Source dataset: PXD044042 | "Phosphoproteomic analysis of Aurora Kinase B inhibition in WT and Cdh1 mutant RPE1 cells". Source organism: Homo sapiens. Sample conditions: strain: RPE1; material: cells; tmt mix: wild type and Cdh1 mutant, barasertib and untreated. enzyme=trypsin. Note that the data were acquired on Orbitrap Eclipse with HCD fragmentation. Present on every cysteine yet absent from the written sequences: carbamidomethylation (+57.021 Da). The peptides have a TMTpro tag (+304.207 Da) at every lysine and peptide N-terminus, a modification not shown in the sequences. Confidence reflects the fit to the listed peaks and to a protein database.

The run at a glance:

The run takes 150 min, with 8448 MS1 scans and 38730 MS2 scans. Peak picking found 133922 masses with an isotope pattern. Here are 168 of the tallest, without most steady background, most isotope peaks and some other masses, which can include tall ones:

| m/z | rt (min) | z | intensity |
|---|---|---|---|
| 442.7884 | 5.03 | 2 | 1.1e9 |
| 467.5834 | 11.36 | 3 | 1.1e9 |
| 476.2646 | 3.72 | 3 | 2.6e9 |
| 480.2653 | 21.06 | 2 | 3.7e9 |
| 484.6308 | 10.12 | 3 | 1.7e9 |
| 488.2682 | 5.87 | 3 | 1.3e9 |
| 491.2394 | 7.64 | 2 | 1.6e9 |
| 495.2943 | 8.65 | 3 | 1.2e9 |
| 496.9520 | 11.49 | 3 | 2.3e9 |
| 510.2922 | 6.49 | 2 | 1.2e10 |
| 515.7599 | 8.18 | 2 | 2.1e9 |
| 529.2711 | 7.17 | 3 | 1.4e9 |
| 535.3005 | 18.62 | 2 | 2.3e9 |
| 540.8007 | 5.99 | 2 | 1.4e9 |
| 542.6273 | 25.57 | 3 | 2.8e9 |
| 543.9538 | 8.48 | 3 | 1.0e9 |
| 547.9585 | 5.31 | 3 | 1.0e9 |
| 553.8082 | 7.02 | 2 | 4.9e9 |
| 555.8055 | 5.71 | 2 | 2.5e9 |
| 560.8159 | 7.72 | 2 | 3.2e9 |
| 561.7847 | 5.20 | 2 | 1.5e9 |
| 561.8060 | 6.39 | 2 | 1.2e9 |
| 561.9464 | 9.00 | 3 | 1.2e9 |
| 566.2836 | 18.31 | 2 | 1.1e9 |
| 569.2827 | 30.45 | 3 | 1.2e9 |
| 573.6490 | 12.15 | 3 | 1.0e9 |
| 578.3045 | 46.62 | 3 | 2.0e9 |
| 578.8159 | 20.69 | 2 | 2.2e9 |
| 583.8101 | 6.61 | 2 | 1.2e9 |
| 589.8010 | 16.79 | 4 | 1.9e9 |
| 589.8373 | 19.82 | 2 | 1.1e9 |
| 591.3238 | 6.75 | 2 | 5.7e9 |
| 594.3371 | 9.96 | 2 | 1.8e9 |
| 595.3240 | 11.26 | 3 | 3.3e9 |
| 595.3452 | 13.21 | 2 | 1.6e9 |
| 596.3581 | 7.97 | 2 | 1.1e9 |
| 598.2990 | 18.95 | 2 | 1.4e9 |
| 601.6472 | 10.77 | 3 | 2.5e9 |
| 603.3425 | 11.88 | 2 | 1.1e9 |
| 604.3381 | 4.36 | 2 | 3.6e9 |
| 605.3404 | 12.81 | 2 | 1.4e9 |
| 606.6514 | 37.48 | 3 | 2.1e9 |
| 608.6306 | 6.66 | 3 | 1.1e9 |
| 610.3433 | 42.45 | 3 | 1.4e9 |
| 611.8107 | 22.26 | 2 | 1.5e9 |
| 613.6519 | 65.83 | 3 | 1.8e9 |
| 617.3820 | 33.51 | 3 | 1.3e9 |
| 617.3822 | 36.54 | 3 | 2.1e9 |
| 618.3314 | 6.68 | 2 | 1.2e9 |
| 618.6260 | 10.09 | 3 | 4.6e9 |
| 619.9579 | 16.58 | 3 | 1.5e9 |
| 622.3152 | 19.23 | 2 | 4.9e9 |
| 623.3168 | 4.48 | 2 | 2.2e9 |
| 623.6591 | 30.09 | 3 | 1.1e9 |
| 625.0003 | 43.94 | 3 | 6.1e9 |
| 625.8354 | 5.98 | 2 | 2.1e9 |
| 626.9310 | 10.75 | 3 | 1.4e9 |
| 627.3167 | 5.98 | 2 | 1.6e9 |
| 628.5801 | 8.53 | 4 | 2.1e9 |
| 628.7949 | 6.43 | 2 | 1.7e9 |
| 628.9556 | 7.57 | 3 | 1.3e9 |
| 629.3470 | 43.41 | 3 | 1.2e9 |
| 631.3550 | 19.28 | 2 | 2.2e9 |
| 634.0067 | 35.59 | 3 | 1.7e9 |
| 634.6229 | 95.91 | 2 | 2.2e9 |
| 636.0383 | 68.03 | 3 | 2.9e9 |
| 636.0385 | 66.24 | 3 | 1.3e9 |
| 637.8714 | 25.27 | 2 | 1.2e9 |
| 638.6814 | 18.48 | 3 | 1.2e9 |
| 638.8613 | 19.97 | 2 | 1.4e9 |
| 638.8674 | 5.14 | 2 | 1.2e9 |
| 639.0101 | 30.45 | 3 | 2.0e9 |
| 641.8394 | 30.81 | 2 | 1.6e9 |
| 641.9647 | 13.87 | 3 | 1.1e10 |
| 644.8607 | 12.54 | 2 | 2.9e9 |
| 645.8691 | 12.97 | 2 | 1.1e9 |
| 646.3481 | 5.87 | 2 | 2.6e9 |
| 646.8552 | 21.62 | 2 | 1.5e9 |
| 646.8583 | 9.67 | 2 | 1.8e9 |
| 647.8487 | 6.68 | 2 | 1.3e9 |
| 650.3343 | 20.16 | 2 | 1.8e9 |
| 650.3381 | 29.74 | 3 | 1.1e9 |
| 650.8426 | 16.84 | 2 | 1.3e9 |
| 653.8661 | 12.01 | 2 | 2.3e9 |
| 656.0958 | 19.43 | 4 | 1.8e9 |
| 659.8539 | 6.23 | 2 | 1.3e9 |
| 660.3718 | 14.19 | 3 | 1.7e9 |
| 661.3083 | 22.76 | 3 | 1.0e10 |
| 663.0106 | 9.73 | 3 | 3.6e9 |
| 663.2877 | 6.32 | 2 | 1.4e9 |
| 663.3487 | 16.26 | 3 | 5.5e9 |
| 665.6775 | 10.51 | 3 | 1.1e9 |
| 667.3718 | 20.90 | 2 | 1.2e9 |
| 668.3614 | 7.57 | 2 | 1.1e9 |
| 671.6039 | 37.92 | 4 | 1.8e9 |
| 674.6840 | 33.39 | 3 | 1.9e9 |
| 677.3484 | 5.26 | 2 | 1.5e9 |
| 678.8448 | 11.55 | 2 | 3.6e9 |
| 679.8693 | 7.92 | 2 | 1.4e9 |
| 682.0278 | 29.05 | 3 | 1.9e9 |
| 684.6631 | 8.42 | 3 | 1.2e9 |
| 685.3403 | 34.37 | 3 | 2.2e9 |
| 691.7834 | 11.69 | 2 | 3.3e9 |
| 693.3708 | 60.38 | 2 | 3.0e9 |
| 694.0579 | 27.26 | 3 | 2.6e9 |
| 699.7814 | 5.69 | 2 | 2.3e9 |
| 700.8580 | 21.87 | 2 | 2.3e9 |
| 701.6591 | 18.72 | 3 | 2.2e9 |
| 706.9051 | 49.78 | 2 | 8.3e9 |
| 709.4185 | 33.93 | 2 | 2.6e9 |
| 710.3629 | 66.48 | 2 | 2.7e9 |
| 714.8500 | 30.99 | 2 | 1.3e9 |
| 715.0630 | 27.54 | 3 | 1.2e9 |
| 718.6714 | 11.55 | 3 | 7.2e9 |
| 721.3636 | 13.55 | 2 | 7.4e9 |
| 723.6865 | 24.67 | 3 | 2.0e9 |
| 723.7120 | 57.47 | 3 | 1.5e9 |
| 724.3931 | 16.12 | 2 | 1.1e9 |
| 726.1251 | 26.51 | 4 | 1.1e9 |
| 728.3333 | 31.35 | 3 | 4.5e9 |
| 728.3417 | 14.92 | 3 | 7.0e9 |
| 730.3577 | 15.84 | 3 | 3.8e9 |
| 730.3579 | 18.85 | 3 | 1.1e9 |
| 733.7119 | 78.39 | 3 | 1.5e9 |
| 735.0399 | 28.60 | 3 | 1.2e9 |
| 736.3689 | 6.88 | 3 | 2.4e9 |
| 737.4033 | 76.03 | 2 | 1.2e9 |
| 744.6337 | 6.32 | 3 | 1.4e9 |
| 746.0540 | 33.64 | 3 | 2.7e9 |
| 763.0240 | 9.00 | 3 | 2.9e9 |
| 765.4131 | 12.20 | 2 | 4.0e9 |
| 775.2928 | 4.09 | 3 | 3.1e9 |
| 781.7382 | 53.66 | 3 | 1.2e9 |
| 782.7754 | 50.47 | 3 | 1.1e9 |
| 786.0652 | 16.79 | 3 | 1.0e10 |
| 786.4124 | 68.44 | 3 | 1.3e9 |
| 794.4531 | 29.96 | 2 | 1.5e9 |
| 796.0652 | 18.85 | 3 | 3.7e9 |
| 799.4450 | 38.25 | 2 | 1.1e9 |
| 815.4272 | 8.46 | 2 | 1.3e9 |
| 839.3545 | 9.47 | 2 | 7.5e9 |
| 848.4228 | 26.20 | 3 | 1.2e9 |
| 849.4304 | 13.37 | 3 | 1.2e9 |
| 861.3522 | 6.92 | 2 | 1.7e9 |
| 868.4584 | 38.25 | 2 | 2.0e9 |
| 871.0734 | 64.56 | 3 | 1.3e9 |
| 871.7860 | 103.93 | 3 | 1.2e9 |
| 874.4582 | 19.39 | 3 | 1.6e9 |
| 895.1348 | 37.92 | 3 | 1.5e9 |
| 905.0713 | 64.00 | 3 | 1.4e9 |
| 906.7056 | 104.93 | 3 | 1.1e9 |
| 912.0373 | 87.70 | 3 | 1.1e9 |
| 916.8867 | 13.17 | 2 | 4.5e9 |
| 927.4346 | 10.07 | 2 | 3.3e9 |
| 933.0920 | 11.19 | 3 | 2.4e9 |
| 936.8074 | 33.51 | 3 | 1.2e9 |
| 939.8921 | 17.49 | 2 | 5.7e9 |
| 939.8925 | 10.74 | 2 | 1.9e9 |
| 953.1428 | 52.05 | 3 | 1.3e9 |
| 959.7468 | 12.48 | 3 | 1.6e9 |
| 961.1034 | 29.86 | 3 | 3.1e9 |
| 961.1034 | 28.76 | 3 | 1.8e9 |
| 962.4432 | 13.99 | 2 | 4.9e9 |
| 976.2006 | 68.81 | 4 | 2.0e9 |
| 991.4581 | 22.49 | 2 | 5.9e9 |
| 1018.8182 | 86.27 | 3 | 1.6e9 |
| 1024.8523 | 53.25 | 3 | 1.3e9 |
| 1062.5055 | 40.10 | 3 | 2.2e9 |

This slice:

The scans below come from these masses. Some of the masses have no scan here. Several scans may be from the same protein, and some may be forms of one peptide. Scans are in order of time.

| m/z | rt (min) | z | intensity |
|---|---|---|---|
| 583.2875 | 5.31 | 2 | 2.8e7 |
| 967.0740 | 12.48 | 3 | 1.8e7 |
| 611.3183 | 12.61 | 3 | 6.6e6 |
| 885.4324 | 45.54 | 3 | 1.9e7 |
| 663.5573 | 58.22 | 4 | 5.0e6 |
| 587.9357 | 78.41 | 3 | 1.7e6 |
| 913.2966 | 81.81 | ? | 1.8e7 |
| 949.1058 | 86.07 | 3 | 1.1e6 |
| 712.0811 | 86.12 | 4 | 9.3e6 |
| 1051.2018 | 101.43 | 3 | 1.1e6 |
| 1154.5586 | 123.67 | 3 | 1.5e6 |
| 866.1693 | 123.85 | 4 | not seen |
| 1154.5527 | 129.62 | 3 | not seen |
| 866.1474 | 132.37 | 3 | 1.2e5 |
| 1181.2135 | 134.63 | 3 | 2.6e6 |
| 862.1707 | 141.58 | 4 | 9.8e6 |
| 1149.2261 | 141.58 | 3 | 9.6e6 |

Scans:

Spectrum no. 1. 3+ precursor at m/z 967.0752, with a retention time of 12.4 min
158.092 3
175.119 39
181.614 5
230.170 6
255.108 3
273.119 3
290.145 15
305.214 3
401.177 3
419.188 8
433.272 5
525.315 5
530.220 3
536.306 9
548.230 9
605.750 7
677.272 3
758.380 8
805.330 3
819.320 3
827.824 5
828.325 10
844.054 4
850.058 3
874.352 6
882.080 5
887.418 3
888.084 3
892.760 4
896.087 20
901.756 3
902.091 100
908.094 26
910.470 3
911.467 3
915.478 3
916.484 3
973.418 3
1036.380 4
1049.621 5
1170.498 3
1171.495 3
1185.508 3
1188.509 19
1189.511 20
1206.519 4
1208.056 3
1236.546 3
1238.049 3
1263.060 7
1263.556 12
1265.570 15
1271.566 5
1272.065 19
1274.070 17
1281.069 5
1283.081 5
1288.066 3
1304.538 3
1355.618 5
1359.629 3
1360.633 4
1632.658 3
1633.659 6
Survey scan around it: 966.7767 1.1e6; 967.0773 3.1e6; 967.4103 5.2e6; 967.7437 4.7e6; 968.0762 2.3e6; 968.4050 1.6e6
Assignment: no confident match

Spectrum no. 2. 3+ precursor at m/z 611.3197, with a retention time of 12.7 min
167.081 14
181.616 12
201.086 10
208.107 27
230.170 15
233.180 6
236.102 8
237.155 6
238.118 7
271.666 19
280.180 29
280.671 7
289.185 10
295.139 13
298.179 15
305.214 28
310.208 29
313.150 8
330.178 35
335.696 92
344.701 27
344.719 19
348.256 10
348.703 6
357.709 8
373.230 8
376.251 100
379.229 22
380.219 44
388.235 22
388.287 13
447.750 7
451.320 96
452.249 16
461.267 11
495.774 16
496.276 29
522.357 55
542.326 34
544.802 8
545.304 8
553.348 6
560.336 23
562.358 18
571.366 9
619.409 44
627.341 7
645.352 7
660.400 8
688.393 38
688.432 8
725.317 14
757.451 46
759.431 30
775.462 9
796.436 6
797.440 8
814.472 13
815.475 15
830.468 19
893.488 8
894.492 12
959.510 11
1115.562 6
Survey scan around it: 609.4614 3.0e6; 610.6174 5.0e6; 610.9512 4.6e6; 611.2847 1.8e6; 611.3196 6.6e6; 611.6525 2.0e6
Assignment: APSQAAESS[Phospho]PAK, 90%; alternatively APSQAAES[Phospho]SPAK, 5%
These differ only in where the modification sits.
Source protein: RalBP1-associated Eps domain-containing protein 2 (REPS2, Q8NFH8)
Peak labels for the first candidate:
y1 451.320
y2 522.357
y3 619.409
y3++ 310.208
b1 376.251
b3 560.336
b4 688.393
b5 759.431
b6 830.468
b7 959.510
y4-H3PO4 688.432
y4-H3PO4++ 344.719
y5-H3PO4 775.462
y5-H3PO4++ 388.235
b3-H2O 542.326
b9-H3PO4 1115.562
a1 348.256
a4 660.400
AE internal 201.086
PSQ-H2O internal 295.139
PSQ internal 313.150
intact tag 305.214

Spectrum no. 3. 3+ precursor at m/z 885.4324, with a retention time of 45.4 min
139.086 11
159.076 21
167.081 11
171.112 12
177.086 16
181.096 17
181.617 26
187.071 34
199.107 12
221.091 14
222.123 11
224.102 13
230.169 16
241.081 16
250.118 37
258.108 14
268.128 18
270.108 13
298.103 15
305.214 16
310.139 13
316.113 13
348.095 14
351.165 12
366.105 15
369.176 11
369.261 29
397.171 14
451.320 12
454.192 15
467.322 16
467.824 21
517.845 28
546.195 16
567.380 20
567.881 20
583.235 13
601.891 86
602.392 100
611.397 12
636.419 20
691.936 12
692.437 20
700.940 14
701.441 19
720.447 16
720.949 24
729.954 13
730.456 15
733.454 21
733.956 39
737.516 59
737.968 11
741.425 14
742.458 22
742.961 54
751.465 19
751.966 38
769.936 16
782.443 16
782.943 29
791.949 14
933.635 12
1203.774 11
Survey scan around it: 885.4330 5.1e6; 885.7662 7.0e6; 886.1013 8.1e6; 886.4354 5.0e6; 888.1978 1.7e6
Assignment: KPVTVS[Phospho]PTTPTS[Phospho]PTEGEAS, 60%; alternatively KPVTVS[Phospho]PTTPTSPT[Phospho]EGEAS, 15%; alternatively KPVTVS[Phospho]PTTPT[Phospho]SPTEGEAS, 10%
These differ only in where the modification sits.
Source protein: Cytoplasmic dynein 1 light intermediate chain 1 (DYNC1LI1, Q9Y6G9)
Peak labels for the first candidate:
y2 177.086
b1 737.516
b1++ 369.261
b3 933.635
b3++ 467.322
b4++ 517.845
b5++ 567.380
y2-H2O 159.076
b6-H3PO4++ 601.891
b8-H3PO4++ 700.940
b9-H3PO4++ 751.465
GEA internal 258.108
EGE-H2O internal 298.103
EGE internal 316.113
S[Phospho]PT-H2O internal 348.095
S[Phospho]PT internal 366.105
intact tag 305.214
b5++ 13C 567.881
b6-H3PO4++ 13C 602.392
b8-H3PO4++ 13C 701.441

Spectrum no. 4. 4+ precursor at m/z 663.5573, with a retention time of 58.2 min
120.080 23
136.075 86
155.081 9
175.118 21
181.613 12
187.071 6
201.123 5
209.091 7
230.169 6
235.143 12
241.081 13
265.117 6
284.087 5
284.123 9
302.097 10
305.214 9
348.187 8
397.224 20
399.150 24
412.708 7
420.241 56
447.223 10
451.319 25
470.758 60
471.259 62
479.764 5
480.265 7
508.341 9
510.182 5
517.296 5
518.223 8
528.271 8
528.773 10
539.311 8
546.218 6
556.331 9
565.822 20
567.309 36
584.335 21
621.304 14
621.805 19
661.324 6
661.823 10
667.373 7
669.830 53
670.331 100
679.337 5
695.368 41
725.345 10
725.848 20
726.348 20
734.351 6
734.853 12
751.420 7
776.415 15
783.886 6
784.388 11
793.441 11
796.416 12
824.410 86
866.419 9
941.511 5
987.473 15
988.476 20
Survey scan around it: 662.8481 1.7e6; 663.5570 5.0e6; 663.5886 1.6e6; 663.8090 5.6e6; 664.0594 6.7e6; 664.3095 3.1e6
Assignment: DFQEYVEPGEDFPAS[Phospho]PQRR, 99%
Source protein: Cytoplasmic dynein 1 light intermediate chain 1 (DYNC1LI1, Q9Y6G9)
Peak labels:
y1 175.118
y4 556.331
b1 420.241
b2 567.309
b3 695.368
b4 824.410
b5 987.473
y7-H3PO4 793.441
y7-H3PO4++ 397.224
y8-H3PO4++ 470.758
y9-H3PO4++ 528.271
y11-H3PO4++ 621.304
y12-H3PO4++ 669.830
y13-H3PO4++ 734.351
y14-H3PO4++ 783.886
a2 539.311
a3 667.373
a4 796.416
PG internal 155.081
GE internal 187.071
GED-H2O internal 284.087
EPG internal 284.123
GED internal 302.097
PGED internal 399.150
PGEDF internal 546.218
imm F 120.080
imm Y 136.075
intact tag 305.214
y8-H3PO4++ 13C 471.259
y9-H3PO4++ 13C 528.773
y11-H3PO4++ 13C 621.805
y14-H3PO4++ 13C 784.388

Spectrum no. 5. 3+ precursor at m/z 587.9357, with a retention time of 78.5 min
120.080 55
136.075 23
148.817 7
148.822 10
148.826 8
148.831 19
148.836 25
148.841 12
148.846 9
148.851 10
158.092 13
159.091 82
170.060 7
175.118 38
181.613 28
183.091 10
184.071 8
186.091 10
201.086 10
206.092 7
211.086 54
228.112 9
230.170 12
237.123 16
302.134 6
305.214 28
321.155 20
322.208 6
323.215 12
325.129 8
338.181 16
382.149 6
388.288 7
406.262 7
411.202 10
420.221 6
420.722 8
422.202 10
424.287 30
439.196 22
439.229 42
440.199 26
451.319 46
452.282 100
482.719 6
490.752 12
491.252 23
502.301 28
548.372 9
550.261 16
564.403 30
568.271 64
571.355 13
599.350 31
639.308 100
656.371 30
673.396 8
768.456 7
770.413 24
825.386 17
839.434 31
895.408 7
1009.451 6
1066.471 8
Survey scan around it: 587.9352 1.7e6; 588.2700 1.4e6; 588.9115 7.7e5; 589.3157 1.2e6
Assignment: FFGNS[Phospho]WAETYR, 99%
Source protein: Aflatoxin B1 aldehyde reductase member 2 (AKR7A2, O43488)
Peak labels:
y1 175.118
y2 338.181
y3 439.229
y4 568.271
y5 639.308
y6 825.386
b1 452.282
b2 599.350
b3 656.371
b4 770.413
y1-NH3 158.092
y2-NH3 321.155
y3-NH3 422.202
y4-H2O 550.261
b5-H3PO4 839.434
a1 424.287
a2 571.355
AE internal 201.086
AET internal 302.134
imm F 120.080
imm Y 136.075
imm W 159.091
intact tag 305.214

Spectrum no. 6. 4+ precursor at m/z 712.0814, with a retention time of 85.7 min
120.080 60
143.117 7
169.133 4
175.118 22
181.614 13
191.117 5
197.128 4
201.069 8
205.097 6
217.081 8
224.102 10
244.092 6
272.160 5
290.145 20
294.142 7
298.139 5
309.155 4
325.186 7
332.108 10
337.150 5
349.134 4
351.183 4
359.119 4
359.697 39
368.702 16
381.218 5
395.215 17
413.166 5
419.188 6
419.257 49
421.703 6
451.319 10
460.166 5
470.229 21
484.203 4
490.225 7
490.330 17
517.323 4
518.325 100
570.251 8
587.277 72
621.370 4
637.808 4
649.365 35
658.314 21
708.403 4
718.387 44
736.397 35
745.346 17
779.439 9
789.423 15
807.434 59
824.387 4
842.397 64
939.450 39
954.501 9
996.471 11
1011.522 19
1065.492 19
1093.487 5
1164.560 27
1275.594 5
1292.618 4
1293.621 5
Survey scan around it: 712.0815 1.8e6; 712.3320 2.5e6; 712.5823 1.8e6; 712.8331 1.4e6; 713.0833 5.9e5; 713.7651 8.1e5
Assignment: NVMSAFGLTDDQVS[Phospho]GPPSAPAEDR, 98%
Source protein: Protein TFG (TFG, Q92734)
Peak labels:
y1 175.118
y2 290.145
y3 419.188
y4 490.225
y5 587.277
y5++ 294.142
y6 658.314
y7 745.346
y8 842.397
y8++ 421.703
y9 939.450
y9++ 470.229
y10 996.471
b1 419.257
b2 518.325
b3 649.365
b4 736.397
b5 807.434
b6 954.501
b7 1011.522
y5-NH3 570.251
y8-H2O 824.387
y11-H3PO4 1065.492
y12-H3PO4 1164.560
y13-H3PO4 1292.618
b4-H2O 718.387
b5-H2O 789.423
a2 490.330
a3 621.370
a4 708.403
a5 779.439
FG internal 205.097
TD internal 217.081
DQ internal 244.092
GLT internal 272.160
PAE internal 298.139
TDD internal 332.108
DDQ internal 359.119
PAED internal 413.166
TDDQ internal 460.166
imm F 120.080
y13-H3PO4 13C 1293.621

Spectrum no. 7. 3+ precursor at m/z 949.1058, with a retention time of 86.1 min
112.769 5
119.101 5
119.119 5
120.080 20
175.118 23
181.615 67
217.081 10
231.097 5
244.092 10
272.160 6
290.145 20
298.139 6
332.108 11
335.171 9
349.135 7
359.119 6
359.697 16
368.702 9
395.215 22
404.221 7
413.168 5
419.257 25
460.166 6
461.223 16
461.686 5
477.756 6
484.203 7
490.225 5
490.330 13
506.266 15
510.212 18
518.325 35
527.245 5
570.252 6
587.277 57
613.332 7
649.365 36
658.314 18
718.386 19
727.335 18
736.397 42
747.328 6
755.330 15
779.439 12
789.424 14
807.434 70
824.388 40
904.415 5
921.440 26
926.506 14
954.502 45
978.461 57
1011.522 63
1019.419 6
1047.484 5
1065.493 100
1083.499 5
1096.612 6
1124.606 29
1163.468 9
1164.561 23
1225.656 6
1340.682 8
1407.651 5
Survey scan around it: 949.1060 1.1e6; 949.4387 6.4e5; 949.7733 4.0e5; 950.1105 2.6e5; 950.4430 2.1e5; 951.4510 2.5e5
The same neutral mass as scan 6, at another charge and at about the same time. A modification may sit on another residue here, which would move the fragments between the two sites. Recurring here: that scan's b5, b6, b7, y1, y2, y4, y5 and y6.
Assignment: NVMSAFGLTDDQVSGPPS[Phospho]APAEDR, 99%
Source protein: Protein TFG (TFG, Q92734)
Peak labels:
y1 175.118
y2 290.145
y4 490.225
y5 587.277
y6 658.314
y8++ 461.686
y9 1019.419
y9++ 510.212
y11 1163.468
b1 419.257
b2 518.325
b3 649.365
b4 736.397
b5 807.434
b6 954.502
b7 1011.522
b8 1124.606
b9 1225.656
b10 1340.682
y5-NH3 570.252
y7-H3PO4 727.335
y8-H3PO4 824.388
y9-H3PO4 921.440
y9-H3PO4++ 461.223
y10-H3PO4 978.461
y11-H3PO4 1065.493
y12-H3PO4 1164.561
y14-H3PO4 1407.651
b4-H2O 718.386
b5-H2O 789.424
a2 490.330
a5 779.439
a6 926.506
a8 1096.612
TD internal 217.081
DQ internal 244.092
GLT internal 272.160
PAE internal 298.139
TDD internal 332.108
DDQ internal 359.119
PAED internal 413.168
TDDQ internal 460.166
imm F 120.080

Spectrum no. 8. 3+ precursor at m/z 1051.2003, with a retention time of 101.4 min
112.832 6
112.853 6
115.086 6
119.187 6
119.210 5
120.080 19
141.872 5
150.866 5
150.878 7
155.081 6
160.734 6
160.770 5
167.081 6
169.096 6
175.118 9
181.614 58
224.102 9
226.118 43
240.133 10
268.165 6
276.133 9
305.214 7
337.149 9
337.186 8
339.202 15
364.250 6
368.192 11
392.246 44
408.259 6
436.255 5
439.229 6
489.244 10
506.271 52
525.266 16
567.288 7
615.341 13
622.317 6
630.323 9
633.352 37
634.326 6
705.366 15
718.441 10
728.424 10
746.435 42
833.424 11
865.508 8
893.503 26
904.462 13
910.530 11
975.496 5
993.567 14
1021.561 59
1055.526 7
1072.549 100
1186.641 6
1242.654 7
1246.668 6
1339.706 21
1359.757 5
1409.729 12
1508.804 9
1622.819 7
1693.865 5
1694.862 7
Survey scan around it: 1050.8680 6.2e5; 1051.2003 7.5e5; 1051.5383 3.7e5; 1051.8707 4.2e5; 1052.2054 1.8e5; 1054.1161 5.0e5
Assignment: SPGSIFQPQLADVS[Phospho]PGLPAAQAQPSFR picked at isotope +1, 99%
Source protein: Cullin-7 (CUL7, Q14999)
Peak labels:
y1 175.118
y4 506.271
y5 634.326
y6 705.366
y7 833.424
y8 904.462
y9 975.496
y10 1072.549
y12 1242.654
y13 1339.706
b1 392.246
b4 633.352
b5 746.435
b6 893.503
b7 1021.561
b9 1246.668
b10 1359.757
y4-NH3 489.244
y10-NH3 1055.526
y16-H3PO4 1622.819
y17-H3PO4 1693.865
b4-H2O 615.341
b5-H2O 728.424
a1 364.250
a5 718.441
a6 865.508
a7 993.567
PG internal 155.081
PA internal 169.096
QP internal 226.118
PAA internal 240.133
PGL internal 268.165
FQ internal 276.133
PQL internal 339.202
PAAQ internal 368.192
PGLPA internal 436.255
PAAQA internal 439.229
PQLAD internal 525.266
PAAQAQ internal 567.288
PGSIFQ internal 630.323
imm F 120.080
intact tag 305.214
y17-H3PO4 13C 1694.862

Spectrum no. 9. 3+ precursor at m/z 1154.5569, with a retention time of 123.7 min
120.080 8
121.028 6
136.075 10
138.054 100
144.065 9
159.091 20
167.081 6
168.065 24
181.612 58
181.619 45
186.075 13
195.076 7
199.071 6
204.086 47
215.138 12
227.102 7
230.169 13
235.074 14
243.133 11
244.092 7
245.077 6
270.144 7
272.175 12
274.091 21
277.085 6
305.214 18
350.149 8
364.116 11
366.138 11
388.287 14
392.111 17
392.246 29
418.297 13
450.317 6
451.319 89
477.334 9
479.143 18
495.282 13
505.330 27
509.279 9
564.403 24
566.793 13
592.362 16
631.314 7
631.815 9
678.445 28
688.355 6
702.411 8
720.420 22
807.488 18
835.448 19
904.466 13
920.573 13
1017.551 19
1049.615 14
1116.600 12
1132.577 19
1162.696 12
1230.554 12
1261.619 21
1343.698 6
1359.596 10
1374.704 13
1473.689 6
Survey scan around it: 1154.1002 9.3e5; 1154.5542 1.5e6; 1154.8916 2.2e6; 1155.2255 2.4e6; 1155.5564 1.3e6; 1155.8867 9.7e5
Assignment: SISQDS[Phospho]LDELSM[Oxidation]EDYWIELENIK, 99%
Source protein: Rho GTPase-activating protein 18 (ARHGAP18, Q8N392)
Peak labels:
y1 451.319
y2 564.403
y3 678.445
y4 807.488
y5 920.573
y6 1049.615
y7 1162.696
b1 392.246
b2 505.330
b3 592.362
b4 720.420
b5 835.448
b8 1230.554
b9 1359.596
b4-H2O 702.411
b6-H3PO4 904.466
b7-H3PO4 1017.551
b8-H3PO4 1132.577
b9-H3PO4 1261.619
b10-H3PO4 1374.704
a2 477.334
EL-CO internal 215.138
SM[Oxidation] internal 235.074
EL internal 243.133
QD internal 244.092
DE internal 245.077
M[Oxidation]E internal 277.085
YW internal 350.149
SM[Oxidation]E internal 364.116
M[Oxidation]ED internal 392.111
SM[Oxidation]ED internal 479.143
imm Y 136.075
imm W 159.091
intact tag 305.214

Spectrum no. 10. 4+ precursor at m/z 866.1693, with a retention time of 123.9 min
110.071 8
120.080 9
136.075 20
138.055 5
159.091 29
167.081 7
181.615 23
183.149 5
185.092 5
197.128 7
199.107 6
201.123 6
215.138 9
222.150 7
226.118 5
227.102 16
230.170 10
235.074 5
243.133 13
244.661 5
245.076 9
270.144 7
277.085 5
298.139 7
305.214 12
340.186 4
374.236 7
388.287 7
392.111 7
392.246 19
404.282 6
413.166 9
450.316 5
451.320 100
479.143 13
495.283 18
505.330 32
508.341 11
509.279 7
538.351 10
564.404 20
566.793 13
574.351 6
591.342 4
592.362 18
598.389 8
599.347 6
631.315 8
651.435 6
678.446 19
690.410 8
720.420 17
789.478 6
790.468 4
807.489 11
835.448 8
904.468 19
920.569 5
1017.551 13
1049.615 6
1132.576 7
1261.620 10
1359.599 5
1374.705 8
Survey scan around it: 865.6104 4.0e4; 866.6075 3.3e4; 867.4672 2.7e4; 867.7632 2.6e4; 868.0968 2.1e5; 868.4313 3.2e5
Same neutral mass as scan 9, at another charge and at about the same time. Shared peaks include that scan's b5, b9, y1, y2, y3, y4, y5 and y6.
Assignment: SISQDS[Phospho]LDELSM[Oxidation]EDYWIELENIK, 99%
Source protein: Rho GTPase-activating protein 18 (ARHGAP18, Q8N392)
Peak labels:
y1 451.320
y2 564.404
y3 678.446
y4 807.489
y5 920.569
y6 1049.615
b1 392.246
b2 505.330
b3 592.362
b4 720.420
b5 835.448
b9 1359.599
y4-H2O 789.478
y4-NH3 790.468
b3-H2O 574.351
b6-H3PO4 904.468
b7-H3PO4 1017.551
b8-H3PO4 1132.576
b9-H3PO4 1261.620
b10-H3PO4 1374.705
IS internal 201.123
EL-CO internal 215.138
SM[Oxidation] internal 235.074
EL internal 243.133
DE internal 245.076
M[Oxidation]E internal 277.085
M[Oxidation]ED internal 392.111
SM[Oxidation]ED internal 479.143
imm Y 136.075
imm W 159.091
intact tag 305.214

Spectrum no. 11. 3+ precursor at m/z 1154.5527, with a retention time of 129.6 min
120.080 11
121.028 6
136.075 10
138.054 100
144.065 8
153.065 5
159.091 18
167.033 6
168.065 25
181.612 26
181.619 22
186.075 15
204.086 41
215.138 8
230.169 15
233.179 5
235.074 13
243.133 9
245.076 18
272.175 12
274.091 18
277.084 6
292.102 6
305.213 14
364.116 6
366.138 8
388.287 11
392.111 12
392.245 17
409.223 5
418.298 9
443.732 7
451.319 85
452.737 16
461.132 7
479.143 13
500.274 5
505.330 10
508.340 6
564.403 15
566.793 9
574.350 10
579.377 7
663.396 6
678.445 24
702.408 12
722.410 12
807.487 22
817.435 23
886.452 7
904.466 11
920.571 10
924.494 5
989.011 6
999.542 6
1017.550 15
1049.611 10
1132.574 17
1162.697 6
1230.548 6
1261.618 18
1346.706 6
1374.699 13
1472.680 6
The same neutral mass as scan 10, at another charge, but 6 min later. A modification may sit on another residue here, which would move the fragments between the two sites. Shared peaks include scan 10's b1, b2, y1, y2, y3, y4, y5 and y6.
Assignment: SIS[Phospho]QDSLDELSM[Oxidation]EDYWIELENIK, 98%
Source protein: Rho GTPase-activating protein 18 (ARHGAP18, Q8N392)
Peak labels:
y1 451.319
y2 564.403
y3 678.445
y4 807.487
y5 920.571
y6 1049.611
y7 1162.697
b1 392.245
b2 505.330
b8 1230.548
b10 1472.680
b3-H3PO4 574.350
b4-H3PO4 702.408
b5-H3PO4 817.435
b6-H3PO4 904.466
b7-H3PO4 1017.550
b8-H3PO4 1132.574
b9-H3PO4 1261.618
b10-H3PO4 1374.699
SM[Oxidation]E internal 364.116
M[Oxidation]ED internal 392.111
SM[Oxidation]ED internal 479.143
imm Y 136.075
imm W 159.091
intact tag 305.213

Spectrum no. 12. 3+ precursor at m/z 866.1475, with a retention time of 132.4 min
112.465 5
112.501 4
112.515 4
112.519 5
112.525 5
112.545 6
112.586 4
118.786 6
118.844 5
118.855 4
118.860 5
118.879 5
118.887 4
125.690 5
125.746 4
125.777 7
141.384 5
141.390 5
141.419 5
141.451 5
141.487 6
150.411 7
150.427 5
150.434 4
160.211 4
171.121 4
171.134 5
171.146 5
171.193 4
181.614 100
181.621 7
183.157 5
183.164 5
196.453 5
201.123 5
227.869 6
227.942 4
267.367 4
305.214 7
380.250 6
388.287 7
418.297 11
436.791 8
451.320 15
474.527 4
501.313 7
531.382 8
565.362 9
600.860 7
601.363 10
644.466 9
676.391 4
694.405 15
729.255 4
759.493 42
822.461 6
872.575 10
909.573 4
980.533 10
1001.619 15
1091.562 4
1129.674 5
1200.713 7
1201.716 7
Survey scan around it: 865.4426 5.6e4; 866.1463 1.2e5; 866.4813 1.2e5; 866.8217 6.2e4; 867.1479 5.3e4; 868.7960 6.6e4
Assignment: ILLDLEQALSSEGTQENK, 99%
Source protein: Cullin-7 (CUL7, Q14999)
Peak labels:
y1 451.320
y2 565.362
y3 694.405
y4 822.461
y6 980.533
b1 418.297
b2 531.382
b3 644.466
b4 759.493
b5 872.575
b6 1001.619
b7 1129.674
b8 1200.713
y3-H2O 676.391
y7-H2O 1091.562
intact tag 305.214
b8 13C 1201.716

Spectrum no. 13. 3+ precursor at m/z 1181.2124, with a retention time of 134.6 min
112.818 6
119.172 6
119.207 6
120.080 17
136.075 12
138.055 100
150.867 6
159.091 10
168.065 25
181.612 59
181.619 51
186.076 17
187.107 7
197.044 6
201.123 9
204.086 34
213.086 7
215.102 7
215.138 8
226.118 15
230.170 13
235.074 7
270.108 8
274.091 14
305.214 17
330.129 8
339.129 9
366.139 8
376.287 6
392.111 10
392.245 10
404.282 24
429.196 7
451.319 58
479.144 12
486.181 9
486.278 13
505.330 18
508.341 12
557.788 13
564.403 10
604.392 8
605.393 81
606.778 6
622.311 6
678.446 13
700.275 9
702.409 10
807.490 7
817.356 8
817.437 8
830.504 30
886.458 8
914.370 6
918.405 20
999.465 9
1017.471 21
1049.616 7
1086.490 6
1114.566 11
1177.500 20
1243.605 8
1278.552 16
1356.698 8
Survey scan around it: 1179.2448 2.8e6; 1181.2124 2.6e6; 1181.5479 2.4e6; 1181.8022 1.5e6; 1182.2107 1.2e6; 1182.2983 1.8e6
Relative to scan 9, the neutral mass is about 79.97 Da heavier. Shared peaks include scan 9's b1, b2, y1, y2, y3, y4 and y6.
Assignment: SIS[Phospho]QDS[Phospho]LDELSM[Oxidation]EDYWIELENIK, 75%
Source protein: Rho GTPase-activating protein 18 (ARHGAP18, Q8N392), if the peptide is right
Peak labels:
y1 451.319
y2 564.403
y3 678.446
y4 807.490
y6 1049.616
b1 392.245
b2 505.330
b4-H3PO4 702.409
b5-H3PO4 817.437
imm Y 136.075
imm W 159.091
intact tag 305.214

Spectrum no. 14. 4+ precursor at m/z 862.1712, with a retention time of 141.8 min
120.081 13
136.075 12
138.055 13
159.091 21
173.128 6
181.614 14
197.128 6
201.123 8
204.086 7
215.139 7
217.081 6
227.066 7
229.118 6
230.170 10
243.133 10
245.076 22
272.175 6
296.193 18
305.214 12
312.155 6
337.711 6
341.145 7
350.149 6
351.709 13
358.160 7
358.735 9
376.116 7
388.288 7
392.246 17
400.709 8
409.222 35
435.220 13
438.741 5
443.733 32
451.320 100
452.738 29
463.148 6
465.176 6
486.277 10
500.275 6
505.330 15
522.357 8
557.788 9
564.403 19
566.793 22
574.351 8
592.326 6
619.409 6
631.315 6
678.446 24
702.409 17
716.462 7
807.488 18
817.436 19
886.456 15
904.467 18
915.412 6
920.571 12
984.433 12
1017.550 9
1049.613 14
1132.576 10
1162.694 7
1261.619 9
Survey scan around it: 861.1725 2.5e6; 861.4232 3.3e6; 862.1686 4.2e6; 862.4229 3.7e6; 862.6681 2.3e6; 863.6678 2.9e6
Against scan 11, the neutral mass is about 15.98 Da lighter. Recurring here: scan 11's b2, y1, y2, y3, y4, y5, y6 and y7.
Assignment: SIS[Phospho]QDSLDELSMEDYWIELENIK, 99%
Source protein: Rho GTPase-activating protein 18 (ARHGAP18, Q8N392)
Peak labels:
y1 451.320
y2 564.403
y3 678.446
y4 807.488
y5 920.571
y6 1049.613
y7 1162.694
b1 392.246
b2 505.330
b5 915.412
b3-H3PO4 574.351
b4-H3PO4 702.409
b5-H3PO4 817.436
b6-H3PO4 904.467
b6-H2O 984.433
b7-H3PO4 1017.550
b8-H3PO4 1132.576
b9-H3PO4 1261.619
SL-CO internal 173.128
SL internal 201.123
EL-CO internal 215.139
DE-CO internal 217.081
DE-H2O internal 227.066
LD internal 229.118
EL internal 243.133
DE internal 245.076
YW internal 350.149
LDE internal 358.160
MED internal 376.116
SMED internal 463.148
DYW internal 465.176
imm Y 136.075
imm W 159.091
intact tag 305.214

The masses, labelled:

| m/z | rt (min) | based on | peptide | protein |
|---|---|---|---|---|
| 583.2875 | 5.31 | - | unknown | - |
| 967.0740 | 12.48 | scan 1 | unknown | - |
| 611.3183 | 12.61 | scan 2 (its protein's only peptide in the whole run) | APSQAAESS[Phospho]PAK (site uncertain) | REPS2 (rests on one peptide) |
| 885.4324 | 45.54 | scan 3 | KPVTVS[Phospho]PTTPTS[Phospho]PTEGEAS (site uncertain) | DYNC1LI1 |
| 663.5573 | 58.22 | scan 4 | DFQEYVEPGEDFPAS[Phospho]PQRR | DYNC1LI1 |
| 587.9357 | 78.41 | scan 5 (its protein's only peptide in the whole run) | FFGNS[Phospho]WAETYR | AKR7A2 (rests on one peptide) |
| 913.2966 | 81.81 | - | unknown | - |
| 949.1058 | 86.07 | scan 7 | NVMSAFGLTDDQVSGPPS[Phospho]APAEDR | TFG |
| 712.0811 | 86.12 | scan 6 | NVMSAFGLTDDQVS[Phospho]GPPSAPAEDR | TFG |
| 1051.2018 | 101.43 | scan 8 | SPGSIFQPQLADVS[Phospho]PGLPAAQAQPSFR picked at isotope +1 | CUL7 |
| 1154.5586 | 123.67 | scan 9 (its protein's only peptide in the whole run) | SISQDS[Phospho]LDELSM[Oxidation]EDYWIELENIK | ARHGAP18 (rests on one peptide) |
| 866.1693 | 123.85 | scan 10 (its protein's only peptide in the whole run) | SISQDS[Phospho]LDELSM[Oxidation]EDYWIELENIK | ARHGAP18 (rests on one peptide) |
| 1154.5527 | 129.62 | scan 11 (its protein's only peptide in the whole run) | SIS[Phospho]QDSLDELSM[Oxidation]EDYWIELENIK | ARHGAP18 (rests on one peptide) |
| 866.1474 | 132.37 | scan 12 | ILLDLEQALSSEGTQENK | CUL7 |
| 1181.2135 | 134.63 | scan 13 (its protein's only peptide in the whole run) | SIS[Phospho]QDS[Phospho]LDELSM[Oxidation]EDYWIELENIK (uncertain) | ARHGAP18, if the peptide is right (rests on one peptide) |
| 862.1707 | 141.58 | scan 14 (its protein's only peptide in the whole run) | SIS[Phospho]QDSLDELSMEDYWIELENIK | ARHGAP18 (rests on one peptide) |
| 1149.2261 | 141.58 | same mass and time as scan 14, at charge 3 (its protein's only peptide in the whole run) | SIS[Phospho]QDSLDELSMEDYWIELENIK | ARHGAP18 (rests on one peptide) |

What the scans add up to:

- Scans 3 and 4: 2 peptides of Cytoplasmic dynein 1 light intermediate chain 1 (DYNC1LI1, Q9Y6G9). These scans cover residues 193-211 and 505-523 of its 523 residues.
- Scans 8 and 12: 2 peptides of Cullin-7 (CUL7, Q14999). These scans cover residues 326-352 and 634-651 of its 1698 residues.